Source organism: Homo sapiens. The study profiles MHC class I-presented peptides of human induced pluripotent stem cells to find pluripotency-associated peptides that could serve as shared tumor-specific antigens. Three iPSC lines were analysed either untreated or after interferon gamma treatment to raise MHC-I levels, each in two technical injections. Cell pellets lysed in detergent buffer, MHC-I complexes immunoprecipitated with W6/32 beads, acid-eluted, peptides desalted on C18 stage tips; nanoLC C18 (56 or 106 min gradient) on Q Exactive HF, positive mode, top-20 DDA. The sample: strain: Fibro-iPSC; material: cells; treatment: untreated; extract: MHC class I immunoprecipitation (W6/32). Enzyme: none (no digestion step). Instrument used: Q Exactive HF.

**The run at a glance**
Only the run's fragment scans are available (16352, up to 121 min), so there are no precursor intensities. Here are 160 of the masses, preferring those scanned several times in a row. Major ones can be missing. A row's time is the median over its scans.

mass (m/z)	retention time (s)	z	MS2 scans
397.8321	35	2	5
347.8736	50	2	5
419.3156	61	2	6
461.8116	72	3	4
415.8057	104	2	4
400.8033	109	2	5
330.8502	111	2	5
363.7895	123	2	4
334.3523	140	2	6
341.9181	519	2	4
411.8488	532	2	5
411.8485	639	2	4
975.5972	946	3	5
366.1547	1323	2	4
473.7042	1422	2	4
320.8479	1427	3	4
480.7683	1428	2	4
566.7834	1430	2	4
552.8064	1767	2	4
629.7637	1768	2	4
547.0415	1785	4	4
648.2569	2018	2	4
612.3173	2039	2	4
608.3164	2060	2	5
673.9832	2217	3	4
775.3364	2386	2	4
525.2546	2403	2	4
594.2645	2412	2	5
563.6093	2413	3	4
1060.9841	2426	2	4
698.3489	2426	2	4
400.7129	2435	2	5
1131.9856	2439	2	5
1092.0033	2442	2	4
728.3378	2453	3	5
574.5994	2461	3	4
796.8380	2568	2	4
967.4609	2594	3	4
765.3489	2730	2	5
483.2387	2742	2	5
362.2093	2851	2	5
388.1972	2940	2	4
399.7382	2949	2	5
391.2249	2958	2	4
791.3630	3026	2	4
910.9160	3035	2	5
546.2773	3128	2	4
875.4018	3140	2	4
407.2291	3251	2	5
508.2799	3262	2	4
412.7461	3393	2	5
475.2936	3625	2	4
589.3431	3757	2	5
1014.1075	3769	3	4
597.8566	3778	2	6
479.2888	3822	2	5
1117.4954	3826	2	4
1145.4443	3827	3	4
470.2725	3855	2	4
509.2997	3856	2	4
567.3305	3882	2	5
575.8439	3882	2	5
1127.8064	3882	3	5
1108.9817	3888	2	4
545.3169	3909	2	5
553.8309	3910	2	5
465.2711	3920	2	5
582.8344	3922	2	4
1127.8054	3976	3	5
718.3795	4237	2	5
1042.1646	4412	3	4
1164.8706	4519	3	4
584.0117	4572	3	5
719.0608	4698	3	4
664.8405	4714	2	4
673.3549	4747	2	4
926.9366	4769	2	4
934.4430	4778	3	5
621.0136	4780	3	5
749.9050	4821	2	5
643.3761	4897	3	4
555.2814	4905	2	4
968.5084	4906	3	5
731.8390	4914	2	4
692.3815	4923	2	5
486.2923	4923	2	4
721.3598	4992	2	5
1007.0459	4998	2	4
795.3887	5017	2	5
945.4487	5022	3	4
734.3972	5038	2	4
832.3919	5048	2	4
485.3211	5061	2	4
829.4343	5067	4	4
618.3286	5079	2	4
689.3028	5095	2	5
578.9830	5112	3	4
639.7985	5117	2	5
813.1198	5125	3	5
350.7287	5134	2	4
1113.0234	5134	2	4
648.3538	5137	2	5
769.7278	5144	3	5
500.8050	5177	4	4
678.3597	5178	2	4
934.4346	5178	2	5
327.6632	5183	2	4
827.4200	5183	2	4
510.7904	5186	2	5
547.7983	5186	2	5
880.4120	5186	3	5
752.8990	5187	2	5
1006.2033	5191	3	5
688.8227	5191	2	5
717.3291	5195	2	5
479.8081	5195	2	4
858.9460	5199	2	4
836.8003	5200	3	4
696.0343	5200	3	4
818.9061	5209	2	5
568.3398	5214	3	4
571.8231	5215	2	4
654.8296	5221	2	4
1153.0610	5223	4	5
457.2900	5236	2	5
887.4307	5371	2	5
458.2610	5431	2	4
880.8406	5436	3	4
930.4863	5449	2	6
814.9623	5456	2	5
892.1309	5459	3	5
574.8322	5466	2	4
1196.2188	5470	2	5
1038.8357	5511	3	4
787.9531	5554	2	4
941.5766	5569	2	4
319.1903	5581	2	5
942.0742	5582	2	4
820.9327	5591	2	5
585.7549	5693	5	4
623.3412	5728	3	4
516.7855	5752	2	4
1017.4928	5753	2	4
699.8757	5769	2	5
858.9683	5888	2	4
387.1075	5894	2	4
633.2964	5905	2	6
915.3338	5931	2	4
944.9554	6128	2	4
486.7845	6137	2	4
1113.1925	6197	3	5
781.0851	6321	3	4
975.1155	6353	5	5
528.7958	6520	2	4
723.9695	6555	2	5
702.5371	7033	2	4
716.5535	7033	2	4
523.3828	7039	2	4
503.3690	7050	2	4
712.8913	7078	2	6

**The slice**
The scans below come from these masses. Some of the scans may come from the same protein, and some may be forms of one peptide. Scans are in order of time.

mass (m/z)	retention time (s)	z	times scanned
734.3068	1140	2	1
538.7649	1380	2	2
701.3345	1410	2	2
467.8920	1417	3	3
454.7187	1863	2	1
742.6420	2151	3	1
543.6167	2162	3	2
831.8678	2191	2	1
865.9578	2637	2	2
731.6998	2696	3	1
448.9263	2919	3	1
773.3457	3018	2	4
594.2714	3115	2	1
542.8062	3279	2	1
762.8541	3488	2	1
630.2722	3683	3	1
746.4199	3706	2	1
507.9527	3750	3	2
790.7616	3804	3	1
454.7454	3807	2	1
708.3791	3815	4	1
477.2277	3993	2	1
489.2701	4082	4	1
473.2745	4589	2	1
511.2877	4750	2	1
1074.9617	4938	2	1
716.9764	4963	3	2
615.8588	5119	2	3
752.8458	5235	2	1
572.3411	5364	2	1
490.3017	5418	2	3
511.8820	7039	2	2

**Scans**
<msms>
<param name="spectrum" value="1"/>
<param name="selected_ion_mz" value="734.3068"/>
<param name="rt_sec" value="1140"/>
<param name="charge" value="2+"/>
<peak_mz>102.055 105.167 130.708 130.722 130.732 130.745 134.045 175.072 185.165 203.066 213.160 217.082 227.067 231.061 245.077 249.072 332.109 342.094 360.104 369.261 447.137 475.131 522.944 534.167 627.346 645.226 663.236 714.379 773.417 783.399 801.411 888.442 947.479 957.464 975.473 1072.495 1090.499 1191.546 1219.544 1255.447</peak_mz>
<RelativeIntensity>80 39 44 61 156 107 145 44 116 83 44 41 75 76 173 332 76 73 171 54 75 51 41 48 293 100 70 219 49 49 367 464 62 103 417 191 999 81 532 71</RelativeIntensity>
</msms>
Peptide: LVREESSSSDEDD
Confidence: 99%
Source protein: E3 ubiquitin-protein ligase KCMF1 (KCMF1, Q9P0J7)
Matched peaks:
102.055	imm. E
134.045	y1
175.072	int(SS)
185.165	a2
203.066	int(SD)
213.160	b2
217.082	int(ES)
227.067	int(DE-H2O)
231.061	y2-H2O
245.077	int(DE)
249.072	y2
332.109	int(SDE)
360.104	y3-H2O
369.261	b3
447.137	int(SDED)
475.131	y4-H2O
627.346	b5
714.379	b6
773.417	a7
783.399	b7-H2O
801.411	b7
888.442	b8
947.479	a9
957.464	b9-H2O
975.473	b9
1072.495	b10-H2O
1090.499	b10
1191.546	a11
1219.544	b11
1255.447	y11

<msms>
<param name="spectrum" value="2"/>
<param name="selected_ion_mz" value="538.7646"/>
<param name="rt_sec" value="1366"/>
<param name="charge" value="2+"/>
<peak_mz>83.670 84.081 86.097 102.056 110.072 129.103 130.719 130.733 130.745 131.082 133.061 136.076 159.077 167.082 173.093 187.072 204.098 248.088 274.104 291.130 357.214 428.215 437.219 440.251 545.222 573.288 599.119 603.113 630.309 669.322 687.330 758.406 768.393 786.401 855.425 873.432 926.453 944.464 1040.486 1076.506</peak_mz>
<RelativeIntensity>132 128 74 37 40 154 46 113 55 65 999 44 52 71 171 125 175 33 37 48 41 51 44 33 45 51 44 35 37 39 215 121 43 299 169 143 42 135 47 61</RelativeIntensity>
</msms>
Peptide: KIDSEGGVSAN
Confidence: 99%
Source protein: Peroxisomal multifunctional enzyme type 2 (HSD17B4, P51659)
Matched peaks:
84.081	imm. K-NH3
86.097	imm. L/I
102.056	imm. E
131.082	int(SA-CO)
133.061	y1
159.077	int(SA)
187.072	y2-NH3
204.098	y2
274.104	y3-NH3
291.130	y3
357.214	b3
428.215	b9-H2O^2+
437.219	b9^2+
573.288	b5
630.309	b6
669.322	b7-H2O
687.330	b7
758.406	a8
768.393	b8-H2O
786.401	b8
855.425	b9-H2O
873.432	b9
926.453	b10-H2O
944.464	b10

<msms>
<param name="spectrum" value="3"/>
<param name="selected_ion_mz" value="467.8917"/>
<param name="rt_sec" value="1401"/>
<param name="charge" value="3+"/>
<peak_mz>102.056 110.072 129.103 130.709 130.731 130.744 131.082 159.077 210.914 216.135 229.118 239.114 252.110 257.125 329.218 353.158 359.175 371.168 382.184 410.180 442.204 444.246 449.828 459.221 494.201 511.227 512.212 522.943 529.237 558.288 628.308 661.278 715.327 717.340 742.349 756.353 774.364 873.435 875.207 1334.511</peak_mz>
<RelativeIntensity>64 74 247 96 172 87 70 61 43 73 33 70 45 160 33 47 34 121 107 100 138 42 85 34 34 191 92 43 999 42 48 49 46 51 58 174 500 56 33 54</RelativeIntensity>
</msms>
Peptide: SKIDSEGGVSANHT
Confidence: 98%
Source protein: Peroxisomal multifunctional enzyme type 2 (HSD17B4, P51659)
Matched peaks:
102.056	y1-H2O
110.072	imm. H
131.082	int(SA-CO)
159.077	int(SA)
216.135	b2
229.118	int(ID)
239.114	y2-H2O
252.110	int(NH)
257.125	y2
329.218	b3
353.158	y3-H2O
359.175	b7^2+
371.168	y3
410.180	int(SANH)
442.204	y4
444.246	b4
511.227	y5-H2O
512.212	y5-NH3
529.237	y5
628.308	y6
717.340	b7
742.349	y8
756.353	b8-H2O
774.364	b8
873.435	b9

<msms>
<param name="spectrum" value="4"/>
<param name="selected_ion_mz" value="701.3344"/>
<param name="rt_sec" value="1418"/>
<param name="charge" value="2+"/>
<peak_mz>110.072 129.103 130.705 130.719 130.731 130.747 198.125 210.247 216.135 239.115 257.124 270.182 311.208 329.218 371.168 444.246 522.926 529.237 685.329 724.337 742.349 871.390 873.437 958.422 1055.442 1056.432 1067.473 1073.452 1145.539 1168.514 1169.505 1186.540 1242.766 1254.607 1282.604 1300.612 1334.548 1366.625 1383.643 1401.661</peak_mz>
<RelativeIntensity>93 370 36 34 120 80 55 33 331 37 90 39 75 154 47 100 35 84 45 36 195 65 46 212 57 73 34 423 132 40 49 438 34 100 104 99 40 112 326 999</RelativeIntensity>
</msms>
The same neutral mass as scan 3, in a different charge state and at about the same time. Shared peaks include that scan's b2, b3, b4, b9, y2, y3, y5 and y8.
Peptide: SKIDSEGGVSANHT
Confidence: 99%
Source protein: Peroxisomal multifunctional enzyme type 2 (HSD17B4, P51659)
Matched peaks:
110.072	imm. H
198.125	b2-H2O
216.135	b2
239.115	y2-H2O
257.124	y2
311.208	b3-H2O
329.218	b3
371.168	y3
444.246	b4
529.237	y5
685.329	y7
724.337	y8-H2O
742.349	y8
871.390	y9
873.437	b9
958.422	y10
1055.442	y11-H2O
1056.432	y11-NH3
1073.452	y11
1145.539	b12
1168.514	y12-H2O
1169.505	y12-NH3
1186.540	y12
1254.607	a13
1282.604	b13
1401.661	p

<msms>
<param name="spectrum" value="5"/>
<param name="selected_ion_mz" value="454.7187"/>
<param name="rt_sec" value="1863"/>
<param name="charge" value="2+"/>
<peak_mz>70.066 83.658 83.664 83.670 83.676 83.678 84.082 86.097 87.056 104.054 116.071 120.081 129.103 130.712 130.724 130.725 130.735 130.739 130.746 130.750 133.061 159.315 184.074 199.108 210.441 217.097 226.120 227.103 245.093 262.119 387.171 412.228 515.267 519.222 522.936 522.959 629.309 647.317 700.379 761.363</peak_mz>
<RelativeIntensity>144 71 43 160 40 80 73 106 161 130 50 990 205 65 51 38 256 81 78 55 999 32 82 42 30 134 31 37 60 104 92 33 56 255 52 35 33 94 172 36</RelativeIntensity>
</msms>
Peptide: FNKPTGMN
Confidence: 98%
Source protein: Zinc finger MYM-type protein 4 (ZMYM4, Q5VZL5)
Matched peaks:
70.066	imm. P
84.082	imm. K-NH3
87.056	imm. N
104.054	imm. M
120.081	imm. F
133.061	y1
199.108	int(PT)
245.093	b2-NH3
262.119	b2
387.171	int(PTGM)
519.222	y5
629.309	y6-H2O
647.317	y6
761.363	y7

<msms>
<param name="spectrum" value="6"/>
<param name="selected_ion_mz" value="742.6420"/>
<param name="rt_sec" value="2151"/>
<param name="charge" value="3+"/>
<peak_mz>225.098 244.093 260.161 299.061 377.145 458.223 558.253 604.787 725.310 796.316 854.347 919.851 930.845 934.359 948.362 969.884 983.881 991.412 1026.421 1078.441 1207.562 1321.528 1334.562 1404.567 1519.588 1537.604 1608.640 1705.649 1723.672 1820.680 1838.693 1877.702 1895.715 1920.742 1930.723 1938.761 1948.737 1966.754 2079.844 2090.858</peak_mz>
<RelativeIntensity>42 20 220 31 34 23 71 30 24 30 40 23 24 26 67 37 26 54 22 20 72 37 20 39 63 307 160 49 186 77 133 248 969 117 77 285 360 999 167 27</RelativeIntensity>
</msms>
Peptide: HSEEELEHSQDTDADDGALQ
Confidence: 99%
Source protein: RNA-binding protein Raly (RALY, Q9UKM9)
Matched peaks:
225.098	b2
244.093	int(QD)
260.161	y2
725.310	b6
796.316	b14-NH3^2+
854.347	b7
919.851	b16^2+
948.362	b17^2+
983.881	b18^2+
991.412	b8
1078.441	b9
1321.528	b11
1404.567	b12-H2O
1519.588	b13-H2O
1537.604	b13
1608.640	b14
1705.649	b15-H2O
1723.672	b15
1820.680	b16-H2O
1838.693	b16
1877.702	b17-H2O
1895.715	b17
1938.761	a18
1948.737	b18-H2O
1966.754	b18
2079.844	b19

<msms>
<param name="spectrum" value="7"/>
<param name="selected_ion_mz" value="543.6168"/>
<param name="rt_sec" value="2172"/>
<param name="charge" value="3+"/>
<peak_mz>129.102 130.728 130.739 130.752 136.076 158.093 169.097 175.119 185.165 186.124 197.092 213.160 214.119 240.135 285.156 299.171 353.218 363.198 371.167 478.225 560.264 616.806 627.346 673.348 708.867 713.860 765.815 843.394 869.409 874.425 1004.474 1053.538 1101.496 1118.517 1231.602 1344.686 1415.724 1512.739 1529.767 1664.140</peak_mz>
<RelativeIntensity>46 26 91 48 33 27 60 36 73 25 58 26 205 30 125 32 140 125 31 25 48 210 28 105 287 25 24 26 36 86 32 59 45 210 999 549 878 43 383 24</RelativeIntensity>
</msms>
Peptide: VNAIINSGPREDSTR
Confidence: 99%
Source protein: Small ribosomal subunit protein uS7 (RPS5, P46782)
Matched peaks:
158.093	y1-NH3
175.119	y1
186.124	a2
197.092	b2-NH3
214.119	b2
285.156	b3
299.171	int(NAI)
363.198	y3
478.225	y4
843.394	y7-NH3
1004.474	y9
1101.496	y10-NH3
1118.517	y10
1231.602	y11
1344.686	y12
1415.724	y13
1512.739	y14-NH3
1529.767	y14

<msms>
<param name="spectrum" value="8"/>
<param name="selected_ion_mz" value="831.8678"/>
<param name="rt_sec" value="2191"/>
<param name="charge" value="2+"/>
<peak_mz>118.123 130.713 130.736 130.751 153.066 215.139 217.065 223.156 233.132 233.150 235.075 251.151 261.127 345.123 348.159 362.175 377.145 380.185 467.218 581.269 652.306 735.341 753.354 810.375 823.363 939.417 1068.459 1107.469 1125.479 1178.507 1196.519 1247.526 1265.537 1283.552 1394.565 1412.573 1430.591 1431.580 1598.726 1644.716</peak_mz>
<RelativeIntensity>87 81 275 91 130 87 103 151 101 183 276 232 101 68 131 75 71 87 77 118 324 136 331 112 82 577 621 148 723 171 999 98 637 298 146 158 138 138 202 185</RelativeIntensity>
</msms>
Peptide: HISQDATGEEGASM[Oxidation]LT
Confidence: 99%
Source protein: 60S ribosomal export protein NMD3 (NMD3, Q96D46)
Matched peaks:
215.139	y2-H2O
217.065	int(SM[Oxidation]-H2O)
223.156	a2
233.132	int(M[Oxidation]L-CO)
233.150	y2
235.075	int(SM[Oxidation])
251.151	b2
261.127	int(M[Oxidation]L)
348.159	int(SM[Oxidation]L)
362.175	y3-H2O
380.185	y3
467.218	y4
581.269	b5
652.306	b6
735.341	b7-H2O
753.354	b7
810.375	b8
823.363	p-NH3^2+
939.417	b9
1068.459	b10
1107.469	b11-H2O
1125.479	b11
1178.507	b12-H2O
1196.519	b12
1265.537	b13-H2O
1283.552	b13
1394.565	y14-H2O
1430.591	b14

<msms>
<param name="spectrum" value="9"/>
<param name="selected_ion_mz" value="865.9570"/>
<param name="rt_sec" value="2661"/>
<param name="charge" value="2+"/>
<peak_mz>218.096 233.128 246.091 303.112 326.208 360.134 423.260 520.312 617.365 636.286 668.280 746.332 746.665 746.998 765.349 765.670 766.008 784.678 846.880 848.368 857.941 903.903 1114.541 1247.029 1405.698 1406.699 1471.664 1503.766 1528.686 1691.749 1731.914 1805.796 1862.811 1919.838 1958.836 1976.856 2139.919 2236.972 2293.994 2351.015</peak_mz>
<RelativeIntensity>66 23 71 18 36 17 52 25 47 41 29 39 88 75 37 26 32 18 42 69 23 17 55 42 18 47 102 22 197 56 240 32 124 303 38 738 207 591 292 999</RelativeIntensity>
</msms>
Peptide: NLKESNKGNEPPPPPL
Confidence: 90%
Source protein: E3 ubiquitin-protein ligase KCMF1 (KCMF1, Q9P0J7)
Matched peaks:
326.208	y3
423.260	y4
520.312	y5
617.365	y6
1114.541	b10
1405.698	b13
1503.766	y14

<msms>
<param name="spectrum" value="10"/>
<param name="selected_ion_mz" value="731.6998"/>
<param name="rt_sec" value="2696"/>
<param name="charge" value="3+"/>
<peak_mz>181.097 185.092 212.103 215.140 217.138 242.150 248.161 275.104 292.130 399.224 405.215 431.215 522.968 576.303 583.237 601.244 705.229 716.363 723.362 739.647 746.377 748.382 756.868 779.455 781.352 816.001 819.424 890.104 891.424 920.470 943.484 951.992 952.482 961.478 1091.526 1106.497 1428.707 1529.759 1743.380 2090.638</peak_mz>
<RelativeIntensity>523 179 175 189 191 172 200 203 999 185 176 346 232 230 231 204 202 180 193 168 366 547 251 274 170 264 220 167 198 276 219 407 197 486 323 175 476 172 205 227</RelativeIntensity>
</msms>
Peptide: YQIMKPEAPSQTATAAEQKT
Confidence: 90%
Source protein: Poly [ADP-ribose] polymerase tankyrase-1 (TNKS, O95271)
Matched peaks:
185.092	int(PS)
242.150	int(QI)
248.161	y2
275.104	b2-NH3
292.130	b2
405.215	b3
576.303	y5
723.362	b13^2+
748.382	y7
756.868	y15-NH3^2+
819.424	y8
920.470	y9
943.484	b8-H2O
961.478	b8
1529.759	y15

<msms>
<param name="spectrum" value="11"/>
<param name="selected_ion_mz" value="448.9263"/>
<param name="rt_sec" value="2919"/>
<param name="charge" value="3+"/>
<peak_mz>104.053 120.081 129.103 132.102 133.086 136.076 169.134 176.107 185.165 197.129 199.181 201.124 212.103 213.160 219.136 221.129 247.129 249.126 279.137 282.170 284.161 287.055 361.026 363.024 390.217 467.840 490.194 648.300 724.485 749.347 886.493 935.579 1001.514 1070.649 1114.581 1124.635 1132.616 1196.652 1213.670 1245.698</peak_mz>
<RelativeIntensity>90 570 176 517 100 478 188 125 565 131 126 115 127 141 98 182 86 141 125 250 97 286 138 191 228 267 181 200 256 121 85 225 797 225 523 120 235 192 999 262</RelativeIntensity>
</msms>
Peptide: VILRKNPNYDL
Confidence: 99%
Source protein: 26S proteasome non-ATPase regulatory subunit 2 (PSMD2, Q13200)
Matched peaks:
132.102	y1
136.076	imm. Y
185.165	a2
212.103	int(NP)
213.160	b2
247.129	y2
490.194	int(PNYD)
724.485	b6
935.579	b8
1001.514	y8-H2O
1132.616	y9
1196.652	b10-NH3
1213.670	b10
1245.698	y10

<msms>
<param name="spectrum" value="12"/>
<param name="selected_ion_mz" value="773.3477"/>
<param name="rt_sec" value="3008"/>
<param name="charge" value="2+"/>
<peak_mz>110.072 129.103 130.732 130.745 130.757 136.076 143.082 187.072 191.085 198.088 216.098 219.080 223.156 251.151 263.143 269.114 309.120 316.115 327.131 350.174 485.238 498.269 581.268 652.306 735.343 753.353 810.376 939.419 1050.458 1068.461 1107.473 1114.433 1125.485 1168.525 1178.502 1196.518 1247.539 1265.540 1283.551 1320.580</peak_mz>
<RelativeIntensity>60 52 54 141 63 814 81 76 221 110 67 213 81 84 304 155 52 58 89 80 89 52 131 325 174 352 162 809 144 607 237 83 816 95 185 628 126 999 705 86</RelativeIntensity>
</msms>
Compared with scan 8, this peptide measures about 117.04 Da lighter. Shared peaks include scan 8's b6, b7, b8, b9, b10, b11, b12 and b13. Moved by the same mass: scan 8's y3 to 263.143 (y2 here), y4 to 350.174 (y3 here).
Peptide: HISQDATGEEGASML
Confidence: 99%
Source protein: 60S ribosomal export protein NMD3 (NMD3, Q96D46)
Matched peaks:
110.072	imm. H
187.072	int(DA)
191.085	int(SM-CO)
198.088	int(SQ-H2O)
216.098	int(SQ)
219.080	int(SM)
223.156	a2
251.151	b2
263.143	y2
316.115	int(GEE)
350.174	y3
581.268	b5
652.306	b6
735.343	b7-H2O
753.353	b7
810.376	b8
939.419	b9
1050.458	b10-H2O
1068.461	b10
1107.473	b11-H2O
1125.485	b11
1168.525	a12
1178.502	b12-H2O
1196.518	b12
1265.540	b13-H2O
1283.551	b13

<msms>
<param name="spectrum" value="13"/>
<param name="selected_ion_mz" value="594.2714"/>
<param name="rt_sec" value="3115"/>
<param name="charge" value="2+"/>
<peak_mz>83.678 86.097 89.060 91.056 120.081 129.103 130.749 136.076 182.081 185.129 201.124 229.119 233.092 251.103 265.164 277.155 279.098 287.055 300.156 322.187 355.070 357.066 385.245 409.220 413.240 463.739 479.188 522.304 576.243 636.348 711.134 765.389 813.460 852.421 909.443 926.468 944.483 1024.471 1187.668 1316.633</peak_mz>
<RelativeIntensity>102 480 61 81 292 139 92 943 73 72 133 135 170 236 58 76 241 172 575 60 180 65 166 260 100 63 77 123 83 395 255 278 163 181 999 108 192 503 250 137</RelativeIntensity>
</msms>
Peptide: YDGSENLSRF
Confidence: 99%
Source protein: UBAP1-MVB12-associated (UMA)-domain containing protein 1 (UMAD1, C9J7I0)
Matched peaks:
86.097	imm. L/I
120.081	imm. F
136.076	imm. Y
201.124	int(LS)
251.103	a2
279.098	b2
322.187	y2
409.220	y3
522.304	y4
636.348	y5
765.389	y6
852.421	y7
909.443	y8
1024.471	y9

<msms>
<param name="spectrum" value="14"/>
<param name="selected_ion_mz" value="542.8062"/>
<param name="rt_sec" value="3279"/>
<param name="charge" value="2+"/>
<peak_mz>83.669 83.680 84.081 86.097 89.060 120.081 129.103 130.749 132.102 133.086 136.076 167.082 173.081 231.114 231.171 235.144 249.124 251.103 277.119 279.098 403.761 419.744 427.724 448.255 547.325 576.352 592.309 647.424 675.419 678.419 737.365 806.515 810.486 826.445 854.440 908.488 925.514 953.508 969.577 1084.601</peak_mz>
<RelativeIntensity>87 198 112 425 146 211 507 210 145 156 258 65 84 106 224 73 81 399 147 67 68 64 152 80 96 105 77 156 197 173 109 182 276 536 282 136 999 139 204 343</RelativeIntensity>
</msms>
Peptide: DYKGKYVVL
Confidence: 99%
Source protein: Peroxiredoxin-2 (PRDX2, P32119)
Matched peaks:
84.081	imm. K-NH3
86.097	imm. L/I
132.102	y1
136.076	imm. Y
231.171	y2
251.103	a2
279.098	b2
403.761	y7^2+
427.724	b7^2+
448.255	int(GKYV)
592.309	b5
678.419	y6
737.365	b6-H2O
806.515	y7
826.445	a7
854.440	b7
925.514	a8
953.508	b8
969.577	y8
1084.601	p

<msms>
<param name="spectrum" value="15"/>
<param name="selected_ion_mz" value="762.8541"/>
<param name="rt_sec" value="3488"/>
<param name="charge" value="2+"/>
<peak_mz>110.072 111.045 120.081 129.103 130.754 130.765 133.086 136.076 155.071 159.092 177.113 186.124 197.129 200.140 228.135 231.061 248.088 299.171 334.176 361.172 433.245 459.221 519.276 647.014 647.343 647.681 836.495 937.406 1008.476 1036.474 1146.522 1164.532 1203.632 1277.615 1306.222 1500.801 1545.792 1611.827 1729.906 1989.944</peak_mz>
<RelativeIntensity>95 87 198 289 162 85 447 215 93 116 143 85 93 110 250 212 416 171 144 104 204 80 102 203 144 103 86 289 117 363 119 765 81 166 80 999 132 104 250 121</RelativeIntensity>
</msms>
Peptide: FGKWSTDDVQIND
Confidence: 90%
Source protein: Small ribosomal subunit protein uS7 (RPS5, P46782)
Matched peaks:
120.081	imm. F
159.092	imm. W
231.061	y2-NH3
248.088	y2
361.172	y3
519.276	b4
937.406	b8
1008.476	a9
1036.474	b9
1146.522	b10-H2O
1164.532	b10
1277.615	b11

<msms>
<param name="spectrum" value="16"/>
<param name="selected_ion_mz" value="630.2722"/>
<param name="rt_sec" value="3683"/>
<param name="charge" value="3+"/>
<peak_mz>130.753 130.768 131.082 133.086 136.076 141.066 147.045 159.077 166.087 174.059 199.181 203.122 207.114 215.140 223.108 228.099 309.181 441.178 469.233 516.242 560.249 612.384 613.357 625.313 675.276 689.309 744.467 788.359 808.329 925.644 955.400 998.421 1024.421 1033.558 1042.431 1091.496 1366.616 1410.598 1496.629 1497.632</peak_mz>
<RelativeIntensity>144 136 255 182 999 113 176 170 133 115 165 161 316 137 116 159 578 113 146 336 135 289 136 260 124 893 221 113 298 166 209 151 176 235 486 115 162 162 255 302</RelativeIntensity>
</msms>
Peptide: GTSFSYTFHGDPHAM[Oxidation]FA
Confidence: 85%
Source protein: DnaJ homolog subfamily B member 1 (DNAJB1, P25685)
Matched peaks:
131.082	a2
136.076	imm. Y
141.066	b2-H2O
159.077	b2
228.099	b3-H2O
625.313	y6-CH4SO
689.309	y6
998.421	y9
1496.629	y13
1497.632	y13 isotope

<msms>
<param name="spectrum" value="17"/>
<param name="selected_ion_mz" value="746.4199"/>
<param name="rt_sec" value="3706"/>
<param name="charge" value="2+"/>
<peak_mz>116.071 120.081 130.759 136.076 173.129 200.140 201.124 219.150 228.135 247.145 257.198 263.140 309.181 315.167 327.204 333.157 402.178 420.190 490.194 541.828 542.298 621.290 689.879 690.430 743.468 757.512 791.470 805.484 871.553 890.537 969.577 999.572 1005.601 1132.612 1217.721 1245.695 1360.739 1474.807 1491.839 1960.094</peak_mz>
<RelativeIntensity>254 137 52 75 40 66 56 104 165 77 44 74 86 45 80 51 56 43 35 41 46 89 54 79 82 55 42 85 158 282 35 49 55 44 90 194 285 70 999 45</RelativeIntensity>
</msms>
Against scan 11, the neutral mass is about 147.07 Da heavier. Shared peaks include scan 11's y9. Shifted by that mass: that scan's b6 to 871.553 (b7 here), b10 to 1360.739 (b11 here).
Peptide: FVILRKNPNYDL
Confidence: 99%
Source protein: 26S proteasome non-ATPase regulatory subunit 2 (PSMD2, Q13200)
Matched peaks:
120.081	imm. F
136.076	imm. Y
219.150	a2
247.145	b2
490.194	int(PNYD)
541.828	b9^2+
621.290	y5
757.512	b6
871.553	b7
1132.612	y9
1360.739	b11
1491.839	p

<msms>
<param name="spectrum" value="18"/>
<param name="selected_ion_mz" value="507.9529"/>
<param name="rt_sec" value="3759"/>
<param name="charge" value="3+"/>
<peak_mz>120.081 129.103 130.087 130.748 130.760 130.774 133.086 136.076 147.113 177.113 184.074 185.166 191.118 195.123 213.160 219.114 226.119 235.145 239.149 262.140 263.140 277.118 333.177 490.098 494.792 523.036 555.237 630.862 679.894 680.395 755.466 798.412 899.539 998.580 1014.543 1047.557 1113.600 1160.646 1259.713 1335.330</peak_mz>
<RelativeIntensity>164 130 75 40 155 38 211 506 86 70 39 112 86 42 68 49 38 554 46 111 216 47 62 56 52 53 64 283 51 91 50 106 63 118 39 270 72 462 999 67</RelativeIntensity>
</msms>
Peptide: YVVLGRPGFSIADK
Confidence: 99%
Source protein: Large ribosomal subunit protein uL5 (RPL11, P62913)
Matched peaks:
120.081	imm. F
129.103	y1-H2O
130.087	y1-NH3
136.076	imm. Y
147.113	y1
185.166	int(VL-CO)
213.160	int(VL)
235.145	a2
262.140	y2
263.140	b2
333.177	y3
630.862	b12^2+
679.894	y13^2+
1047.557	y10
1160.646	y11
1259.713	y12

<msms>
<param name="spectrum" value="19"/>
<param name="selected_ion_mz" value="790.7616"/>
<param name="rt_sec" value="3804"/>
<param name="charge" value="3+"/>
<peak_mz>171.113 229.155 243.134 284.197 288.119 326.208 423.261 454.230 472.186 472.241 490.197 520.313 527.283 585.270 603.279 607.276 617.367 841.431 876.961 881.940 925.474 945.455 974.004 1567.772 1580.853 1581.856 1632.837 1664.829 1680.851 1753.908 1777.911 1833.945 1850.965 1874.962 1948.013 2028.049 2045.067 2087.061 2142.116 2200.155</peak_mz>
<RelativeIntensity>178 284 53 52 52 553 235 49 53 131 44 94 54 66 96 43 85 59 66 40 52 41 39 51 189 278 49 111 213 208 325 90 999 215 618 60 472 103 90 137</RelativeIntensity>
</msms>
Against scan 9, the neutral mass is about 639.36 Da heavier. The peaks in common include that scan's y3, y4, y5 and y6. Shifted by that mass: that scan's b10 to 1753.908 (b16 here), b13 to 2045.067 (b19 here).
Peptide: VALENLNLKESNKGNEPPPPPL
Confidence: 90%
Source protein: E3 ubiquitin-protein ligase KCMF1 (KCMF1, Q9P0J7)
Matched peaks:
171.113	b2
229.155	y2
243.134	int(LE)
284.197	b3
326.208	y3
423.261	y4
520.313	y5
527.283	b5
617.367	y6
1753.908	b16
1833.945	b17-NH3
1850.965	b17
1948.013	b18
2028.049	b19-NH3
2045.067	b19
2087.061	y19
2142.116	b20
2200.155	y20

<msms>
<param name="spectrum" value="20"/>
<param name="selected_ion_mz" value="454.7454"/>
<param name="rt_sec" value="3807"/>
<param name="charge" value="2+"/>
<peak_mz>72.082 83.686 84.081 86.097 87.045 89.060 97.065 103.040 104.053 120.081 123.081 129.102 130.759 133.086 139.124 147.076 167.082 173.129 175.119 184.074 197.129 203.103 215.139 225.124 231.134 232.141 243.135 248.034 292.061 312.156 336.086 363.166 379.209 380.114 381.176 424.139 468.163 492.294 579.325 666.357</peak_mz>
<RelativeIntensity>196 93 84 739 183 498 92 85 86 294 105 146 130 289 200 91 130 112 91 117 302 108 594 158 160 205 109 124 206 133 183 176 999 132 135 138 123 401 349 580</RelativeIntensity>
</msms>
Peptide: ELSSIFGR
Confidence: 99%
Source protein: Rho GTPase-activating protein 12 (ARHGAP12, Q8IWW6)
Matched peaks:
86.097	imm. L/I
120.081	imm. F
175.119	y1
215.139	a2
225.124	b2-H2O
232.141	y2
243.135	b2
312.156	b3-H2O
379.209	y3
492.294	y4
579.325	y5
666.357	y6

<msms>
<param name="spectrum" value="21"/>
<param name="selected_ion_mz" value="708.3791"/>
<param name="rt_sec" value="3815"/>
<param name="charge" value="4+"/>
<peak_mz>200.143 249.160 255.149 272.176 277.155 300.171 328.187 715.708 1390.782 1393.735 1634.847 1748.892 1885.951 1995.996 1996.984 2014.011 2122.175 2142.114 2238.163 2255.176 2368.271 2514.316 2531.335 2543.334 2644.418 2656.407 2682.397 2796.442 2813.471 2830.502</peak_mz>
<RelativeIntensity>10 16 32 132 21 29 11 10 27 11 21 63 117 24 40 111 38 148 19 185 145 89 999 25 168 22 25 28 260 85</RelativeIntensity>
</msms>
Peptide: WIYLIKQHNEDILEYKRRNGLE
Confidence: 90%
Source protein: NADH dehydrogenase [ubiquinone] 1 subunit C1, mitochondrial (NDUFC1, O43677)
Matched peaks:
249.160	int(IY-CO)
272.176	a2
277.155	int(IY)
300.171	b2
1390.782	y11
1634.847	y13
1748.892	y14
1885.951	y15
1995.996	y16-H2O
1996.984	y16-NH3
2014.011	y16
2142.114	y17
2238.163	y18-NH3
2255.176	y18
2368.271	y19
2514.316	y20-NH3
2531.335	y20
2644.418	y21
2830.502	p

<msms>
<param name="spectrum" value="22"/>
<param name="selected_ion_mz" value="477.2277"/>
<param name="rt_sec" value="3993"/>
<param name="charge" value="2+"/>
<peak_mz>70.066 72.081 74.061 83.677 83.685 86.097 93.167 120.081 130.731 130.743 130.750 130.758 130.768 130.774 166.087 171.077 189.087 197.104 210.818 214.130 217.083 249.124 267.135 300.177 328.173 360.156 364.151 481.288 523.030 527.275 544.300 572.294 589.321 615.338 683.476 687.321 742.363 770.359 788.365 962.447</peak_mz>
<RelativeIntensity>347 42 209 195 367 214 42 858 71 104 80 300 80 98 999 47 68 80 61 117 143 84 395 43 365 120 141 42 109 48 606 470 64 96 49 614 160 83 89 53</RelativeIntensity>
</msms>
Peptide: GRNPFDTF
Confidence: 99%
Source protein: DnaJ homolog subfamily B member 1 (DNAJB1, P25685)
Matched peaks:
70.066	imm. P
74.061	imm. T
120.081	imm. F
166.087	y1
189.087	int(DT-CO)
197.104	b2-NH3
214.130	b2
217.083	int(DT)
249.124	y2-H2O
267.135	y2
300.177	a3
328.173	b3
360.156	int(PFD)
364.151	y3-H2O
544.300	a5
572.294	b5
687.321	b6
770.359	b7-H2O
788.365	b7

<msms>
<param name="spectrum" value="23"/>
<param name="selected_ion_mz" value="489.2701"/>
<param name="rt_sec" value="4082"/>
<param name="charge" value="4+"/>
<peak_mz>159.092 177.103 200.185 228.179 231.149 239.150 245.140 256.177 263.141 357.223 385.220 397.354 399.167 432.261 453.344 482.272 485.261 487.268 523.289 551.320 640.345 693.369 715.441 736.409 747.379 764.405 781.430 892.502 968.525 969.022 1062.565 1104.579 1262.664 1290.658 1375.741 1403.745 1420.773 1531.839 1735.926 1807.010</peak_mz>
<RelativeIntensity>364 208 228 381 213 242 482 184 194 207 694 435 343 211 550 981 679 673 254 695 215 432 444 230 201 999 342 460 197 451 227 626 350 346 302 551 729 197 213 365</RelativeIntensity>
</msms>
Peptide: VREPPNAKPDWLKVGFT
Confidence: 99%
Source protein: NADH dehydrogenase [ubiquinone] 1 subunit C1, mitochondrial (NDUFC1, O43677)
Matched peaks:
159.092	imm. W
228.179	a2
239.150	b2-NH3
256.177	b2
357.223	a3
385.220	b3
399.167	int(PDW)
432.261	int(KVGF)
482.272	b4
551.320	y5
640.345	int(PDWLK)
693.369	b6
736.409	a7
747.379	b7-NH3
764.405	b7
892.502	b8
1062.565	y9
1104.579	b10
1262.664	a11
1290.658	b11
1375.741	y12
1403.745	b12
1531.839	b13

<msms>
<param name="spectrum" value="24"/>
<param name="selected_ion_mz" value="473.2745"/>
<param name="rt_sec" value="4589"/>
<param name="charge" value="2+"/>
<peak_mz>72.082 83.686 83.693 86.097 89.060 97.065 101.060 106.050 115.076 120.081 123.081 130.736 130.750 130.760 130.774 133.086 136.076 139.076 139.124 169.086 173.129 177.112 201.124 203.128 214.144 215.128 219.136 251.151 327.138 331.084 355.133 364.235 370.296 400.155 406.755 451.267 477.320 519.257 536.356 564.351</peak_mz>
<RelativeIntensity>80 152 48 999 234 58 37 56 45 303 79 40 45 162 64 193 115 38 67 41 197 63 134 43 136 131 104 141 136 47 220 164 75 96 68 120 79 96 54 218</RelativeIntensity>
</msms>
Peptide: LSLLHLYS
Confidence: 60%
Source protein: Signal transducer CD24 (CD24, P25063), if the peptide is right
Matched peaks:
86.097	imm. L/I
106.050	y1
136.076	imm. Y
173.129	a2
201.124	b2
364.235	int(LLH)
451.267	int(SLLH)
477.320	int(LLHL)
519.257	y4
536.356	a5
564.351	b5

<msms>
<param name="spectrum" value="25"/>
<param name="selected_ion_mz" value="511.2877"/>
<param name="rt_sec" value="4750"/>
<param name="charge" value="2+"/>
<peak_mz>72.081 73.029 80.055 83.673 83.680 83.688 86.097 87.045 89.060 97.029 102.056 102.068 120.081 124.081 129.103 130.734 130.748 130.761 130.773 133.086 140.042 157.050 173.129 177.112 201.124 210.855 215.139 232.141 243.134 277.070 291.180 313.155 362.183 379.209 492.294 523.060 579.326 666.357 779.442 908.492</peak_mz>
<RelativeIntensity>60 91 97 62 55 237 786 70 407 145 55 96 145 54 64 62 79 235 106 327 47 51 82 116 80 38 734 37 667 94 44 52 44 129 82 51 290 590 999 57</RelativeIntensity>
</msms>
Relative to scan 20, the neutral mass is about 113.08 Da heavier. The peaks in common include scan 20's y2, y3, y4, y5 and y6.
Peptide: LELSSIFGR
Confidence: 99%
Source protein: Rho GTPase-activating protein 12 (ARHGAP12, Q8IWW6)
Matched peaks:
86.097	imm. L/I
102.056	imm. E
120.081	imm. F
173.129	int(LS-CO)
201.124	int(LS)
215.139	a2
232.141	y2
243.134	b2
362.183	y3-NH3
379.209	y3
492.294	y4
579.326	y5
666.357	y6
779.442	y7
908.492	y8

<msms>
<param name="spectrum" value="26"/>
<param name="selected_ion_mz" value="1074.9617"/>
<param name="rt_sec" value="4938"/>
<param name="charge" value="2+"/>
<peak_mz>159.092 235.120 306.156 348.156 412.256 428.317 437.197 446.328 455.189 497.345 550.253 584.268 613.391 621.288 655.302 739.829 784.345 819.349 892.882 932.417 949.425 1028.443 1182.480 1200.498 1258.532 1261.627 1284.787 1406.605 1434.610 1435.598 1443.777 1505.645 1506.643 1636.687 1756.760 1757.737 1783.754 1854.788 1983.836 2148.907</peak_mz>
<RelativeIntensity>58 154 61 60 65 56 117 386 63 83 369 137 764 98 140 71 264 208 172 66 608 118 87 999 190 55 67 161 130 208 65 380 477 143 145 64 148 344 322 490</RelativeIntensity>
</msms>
Peptide: GTSFSYTFHGDPHAMFAEF
Confidence: 99%
Source protein: DnaJ homolog subfamily B member 1 (DNAJB1, P25685)
Matched peaks:
235.120	int(PH)
306.156	int(PHA)
348.156	y3-H2O
437.197	int(PHAM)
584.268	int(PHAMF)
655.302	int(PHAMFA)
949.425	y8
1028.443	b9
1182.480	b11-H2O
1200.498	b11
1258.532	y11
1406.605	a13
1434.610	b13
1505.645	b14
1506.643	y13
1636.687	b15
1783.754	b16
1854.788	b17
1983.836	b18
2148.907	p

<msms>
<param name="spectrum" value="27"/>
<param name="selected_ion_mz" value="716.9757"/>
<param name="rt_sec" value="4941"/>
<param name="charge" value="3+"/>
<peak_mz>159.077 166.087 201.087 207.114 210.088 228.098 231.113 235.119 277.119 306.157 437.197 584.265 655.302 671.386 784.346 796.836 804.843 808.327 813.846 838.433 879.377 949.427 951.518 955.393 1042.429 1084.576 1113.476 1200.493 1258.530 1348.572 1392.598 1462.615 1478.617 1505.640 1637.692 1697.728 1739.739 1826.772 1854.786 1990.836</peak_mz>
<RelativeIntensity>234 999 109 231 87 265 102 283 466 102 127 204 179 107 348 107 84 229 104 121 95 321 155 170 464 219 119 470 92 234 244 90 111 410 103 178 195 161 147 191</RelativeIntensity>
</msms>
The same neutral mass as scan 26, at another charge and at about the same time. Recurring here: scan 26's b11, b14, b17, y8 and y11.
Peptide: GTSFSYTFHGDPHAMFAEF
Confidence: 90%
Source protein: DnaJ homolog subfamily B member 1 (DNAJB1, P25685)
Matched peaks:
159.077	b2
166.087	y1
201.087	int(AE)
228.098	b3-H2O
235.119	int(PH)
277.119	y2-H2O
306.157	int(PHA)
437.197	int(PHAM)
584.265	int(PHAMF)
655.302	int(PHAMFA)
949.427	y8
1200.493	b11
1258.530	y11
1505.640	b14
1854.786	b17
1990.836	y17
Another precursor seems to contribute: RQATTIIADNIIFLSDQTK (3+), giving b6 671.386, y7 838.433, y8 951.518, b10 1084.576

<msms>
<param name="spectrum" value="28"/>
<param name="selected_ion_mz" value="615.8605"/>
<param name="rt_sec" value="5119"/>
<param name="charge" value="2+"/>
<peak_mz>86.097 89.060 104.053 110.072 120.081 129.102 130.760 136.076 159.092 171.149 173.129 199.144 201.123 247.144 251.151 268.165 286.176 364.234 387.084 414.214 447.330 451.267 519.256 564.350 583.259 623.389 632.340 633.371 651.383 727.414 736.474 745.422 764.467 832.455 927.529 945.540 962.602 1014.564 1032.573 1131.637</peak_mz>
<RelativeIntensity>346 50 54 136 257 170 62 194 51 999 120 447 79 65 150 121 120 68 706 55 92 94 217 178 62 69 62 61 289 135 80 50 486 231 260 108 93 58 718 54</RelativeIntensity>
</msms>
Peptide: VVSLSLLHLYS
Confidence: 99%
Source protein: Signal transducer CD24 (CD24, P25063)
Matched peaks:
86.097	imm. L/I
110.072	imm. H
136.076	imm. Y
171.149	a2
173.129	int(SL-CO)
199.144	b2
201.123	int(SL)
251.151	int(LH)
268.165	b3-H2O
286.176	b3
364.234	int(LLH)
414.214	int(HLY)
451.267	int(SLLH)
519.256	y4
632.340	y5
727.414	y6-H2O
745.422	y6
832.455	y7
927.529	y8-H2O
945.540	y8
962.602	b9
1014.564	y9-H2O
1032.573	y9
1131.637	y10

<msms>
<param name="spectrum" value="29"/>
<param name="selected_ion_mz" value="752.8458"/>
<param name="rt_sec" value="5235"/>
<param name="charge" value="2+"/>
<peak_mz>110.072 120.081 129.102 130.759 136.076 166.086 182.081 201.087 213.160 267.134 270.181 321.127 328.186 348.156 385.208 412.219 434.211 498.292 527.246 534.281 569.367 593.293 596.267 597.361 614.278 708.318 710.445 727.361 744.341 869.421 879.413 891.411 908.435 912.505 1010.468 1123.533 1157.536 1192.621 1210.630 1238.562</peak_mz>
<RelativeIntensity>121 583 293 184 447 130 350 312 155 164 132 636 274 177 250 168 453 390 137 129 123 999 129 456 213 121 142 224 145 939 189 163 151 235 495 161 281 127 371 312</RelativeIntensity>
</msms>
Against scan 22, this peptide measures about 551.24 Da heavier. Shared peaks include that scan's y1 and y2. Moved by the same mass: scan 22's b3 to 879.413 (b8 here), b5 to 1123.533 (b10 here), b6 to 1238.562 (b11 here).
Peptide: AEFFGGRNPFDTF
Confidence: 99%
Source protein: DnaJ homolog subfamily B member 1 (DNAJB1, P25685)
Matched peaks:
120.081	imm. F
166.086	y1
201.087	b2
267.134	y2
348.156	b3
708.318	y12-H2O^2+
744.341	p-NH3^2+
879.413	b8
1010.468	y9
1123.533	b10
1157.536	y10
1238.562	b11
Another precursor seems to contribute: LVDLGVLSDPGSGLY (2+), giving y1 182.081, b2 213.160, b3 328.186, b5 498.292, y6 593.293, b6 597.361, b7 710.445, y9 908.435, b9 912.505, b13 1210.630

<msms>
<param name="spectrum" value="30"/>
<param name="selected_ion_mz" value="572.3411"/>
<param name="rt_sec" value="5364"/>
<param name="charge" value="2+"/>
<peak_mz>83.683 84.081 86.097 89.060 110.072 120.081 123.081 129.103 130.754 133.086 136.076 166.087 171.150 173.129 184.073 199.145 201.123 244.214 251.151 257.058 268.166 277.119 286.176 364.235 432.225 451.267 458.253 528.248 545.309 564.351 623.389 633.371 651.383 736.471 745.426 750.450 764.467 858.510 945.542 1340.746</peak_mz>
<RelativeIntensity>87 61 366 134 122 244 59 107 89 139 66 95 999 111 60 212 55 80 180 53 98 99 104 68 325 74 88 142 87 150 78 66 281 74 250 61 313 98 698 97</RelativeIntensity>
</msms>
Compared with scan 28, the neutral mass is about 87.04 Da lighter. The peaks in common include that scan's b2 and b3. Moved by the same mass: scan 28's y4 to 432.225 (y3 here), y5 to 545.309 (y4 here), y7 to 745.426 (y6 here), y8 to 858.510 (y7 here), y9 to 945.542 (y8 here).
Peptide: VVSLSLLHLY
Confidence: 99%
Source protein: Signal transducer CD24 (CD24, P25063)
Matched peaks:
86.097	imm. L/I
110.072	imm. H
136.076	imm. Y
171.150	a2
173.129	int(SL-CO)
199.145	b2
201.123	int(SL)
251.151	int(LH)
268.166	b3-H2O
286.176	b3
364.235	int(LLH)
432.225	y3
451.267	int(SLLH)
545.309	y4
745.426	y6
858.510	y7
945.542	y8

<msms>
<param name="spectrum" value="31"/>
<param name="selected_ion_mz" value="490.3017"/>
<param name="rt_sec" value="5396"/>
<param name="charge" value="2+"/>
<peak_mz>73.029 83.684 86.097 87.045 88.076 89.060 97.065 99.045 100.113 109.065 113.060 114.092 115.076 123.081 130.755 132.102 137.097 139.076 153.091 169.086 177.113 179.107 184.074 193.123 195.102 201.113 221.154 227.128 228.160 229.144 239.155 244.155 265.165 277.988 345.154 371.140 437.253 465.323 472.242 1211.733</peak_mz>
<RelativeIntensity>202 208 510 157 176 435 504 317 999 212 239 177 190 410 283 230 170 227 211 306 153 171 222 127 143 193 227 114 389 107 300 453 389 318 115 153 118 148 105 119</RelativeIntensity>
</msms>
Peptide: not identified

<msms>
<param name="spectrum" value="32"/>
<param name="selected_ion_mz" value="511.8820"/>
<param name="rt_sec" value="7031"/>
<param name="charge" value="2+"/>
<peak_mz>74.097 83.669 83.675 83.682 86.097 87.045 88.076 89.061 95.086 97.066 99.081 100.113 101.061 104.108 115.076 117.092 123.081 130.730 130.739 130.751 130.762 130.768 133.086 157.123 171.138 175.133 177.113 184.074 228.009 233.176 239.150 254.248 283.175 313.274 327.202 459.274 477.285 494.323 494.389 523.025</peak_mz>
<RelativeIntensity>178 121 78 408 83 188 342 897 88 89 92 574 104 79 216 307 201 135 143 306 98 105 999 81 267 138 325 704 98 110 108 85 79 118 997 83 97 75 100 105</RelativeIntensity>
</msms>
Peptide: no confident match

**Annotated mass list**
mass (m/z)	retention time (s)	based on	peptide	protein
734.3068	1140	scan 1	LVREESSSSDEDD	KCMF1
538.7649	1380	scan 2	KIDSEGGVSAN	HSD17B4
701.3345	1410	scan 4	SKIDSEGGVSANHT	HSD17B4
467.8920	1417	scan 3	SKIDSEGGVSANHT	HSD17B4
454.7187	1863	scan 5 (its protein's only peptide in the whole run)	FNKPTGMN	ZMYM4 (rests on one peptide)
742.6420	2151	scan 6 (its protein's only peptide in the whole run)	HSEEELEHSQDTDADDGALQ	RALY (rests on one peptide)
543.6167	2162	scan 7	VNAIINSGPREDSTR	RPS5
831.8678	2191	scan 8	HISQDATGEEGASM[Oxidation]LT	NMD3
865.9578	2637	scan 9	NLKESNKGNEPPPPPL	KCMF1
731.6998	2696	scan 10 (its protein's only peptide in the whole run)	YQIMKPEAPSQTATAAEQKT	TNKS (rests on one peptide)
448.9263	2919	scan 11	VILRKNPNYDL	PSMD2
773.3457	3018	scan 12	HISQDATGEEGASML	NMD3
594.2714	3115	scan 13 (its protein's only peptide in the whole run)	YDGSENLSRF	UMAD1 (rests on one peptide)
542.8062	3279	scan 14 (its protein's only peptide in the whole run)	DYKGKYVVL	PRDX2 (rests on one peptide)
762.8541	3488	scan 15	FGKWSTDDVQIND	RPS5
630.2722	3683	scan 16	GTSFSYTFHGDPHAM[Oxidation]FA	DNAJB1
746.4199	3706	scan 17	FVILRKNPNYDL	PSMD2
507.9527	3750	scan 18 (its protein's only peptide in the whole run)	YVVLGRPGFSIADK	RPL11 (rests on one peptide)
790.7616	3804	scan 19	VALENLNLKESNKGNEPPPPPL	KCMF1
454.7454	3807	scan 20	ELSSIFGR	ARHGAP12
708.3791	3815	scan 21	WIYLIKQHNEDILEYKRRNGLE	NDUFC1
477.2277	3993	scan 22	GRNPFDTF	DNAJB1
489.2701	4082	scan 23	VREPPNAKPDWLKVGFT	NDUFC1
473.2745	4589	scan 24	LSLLHLYS (uncertain)	CD24, if the peptide is right
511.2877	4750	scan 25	LELSSIFGR	ARHGAP12
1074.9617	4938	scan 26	GTSFSYTFHGDPHAMFAEF	DNAJB1
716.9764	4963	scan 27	GTSFSYTFHGDPHAMFAEF	DNAJB1
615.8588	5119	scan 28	VVSLSLLHLYS	CD24
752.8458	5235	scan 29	AEFFGGRNPFDTF	DNAJB1
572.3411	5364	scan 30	VVSLSLLHLY	CD24
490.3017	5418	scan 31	unknown	-
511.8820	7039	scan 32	unknown	-

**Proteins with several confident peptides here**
- Scans 1, 9 and 19: 3 peptides of E3 ubiquitin-protein ligase KCMF1 (KCMF1, Q9P0J7). These scans cover residues 328-340 and 360-381 of its 381 residues.
- Scans 2, 3 and 4: 2 peptides of Peroxisomal multifunctional enzyme type 2 (HSD17B4, P51659). These scans cover residues 300-313 of its 736 residues.
- Scans 7 and 15: 2 peptides of Small ribosomal subunit protein uS7 (RPS5, P46782). These scans cover residues 20-32 and 113-127 of its 204 residues.
- Scans 8 and 12: 2 peptides of 60S ribosomal export protein NMD3 (NMD3, Q96D46). These scans cover residues 488-503 of its 503 residues.
- Scans 11 and 17: 2 peptides of 26S proteasome non-ATPase regulatory subunit 2 (PSMD2, Q13200). These scans cover residues 897-908 of its 908 residues.
- Scans 16, 22, 26, 27 and 29: 4 peptides of DnaJ homolog subfamily B member 1 (DNAJB1, P25685). These scans cover residues 87-115 of its 340 residues.
- Scans 20 and 25: 2 peptides of Rho GTPase-activating protein 12 (ARHGAP12, Q8IWW6). These scans cover residues 838-846 of its 846 residues.
- Scans 21 and 23: 2 peptides of NADH dehydrogenase [ubiquinone] 1 subunit C1, mitochondrial (NDUFC1, O43677). These scans cover residues 31-47 and 55-76 of its 76 residues.
- Scans 28 and 30: 2 peptides of Signal transducer CD24 (CD24, P25063). These scans cover residues 70-80 of its 80 residues. Scan 24 may belong here too.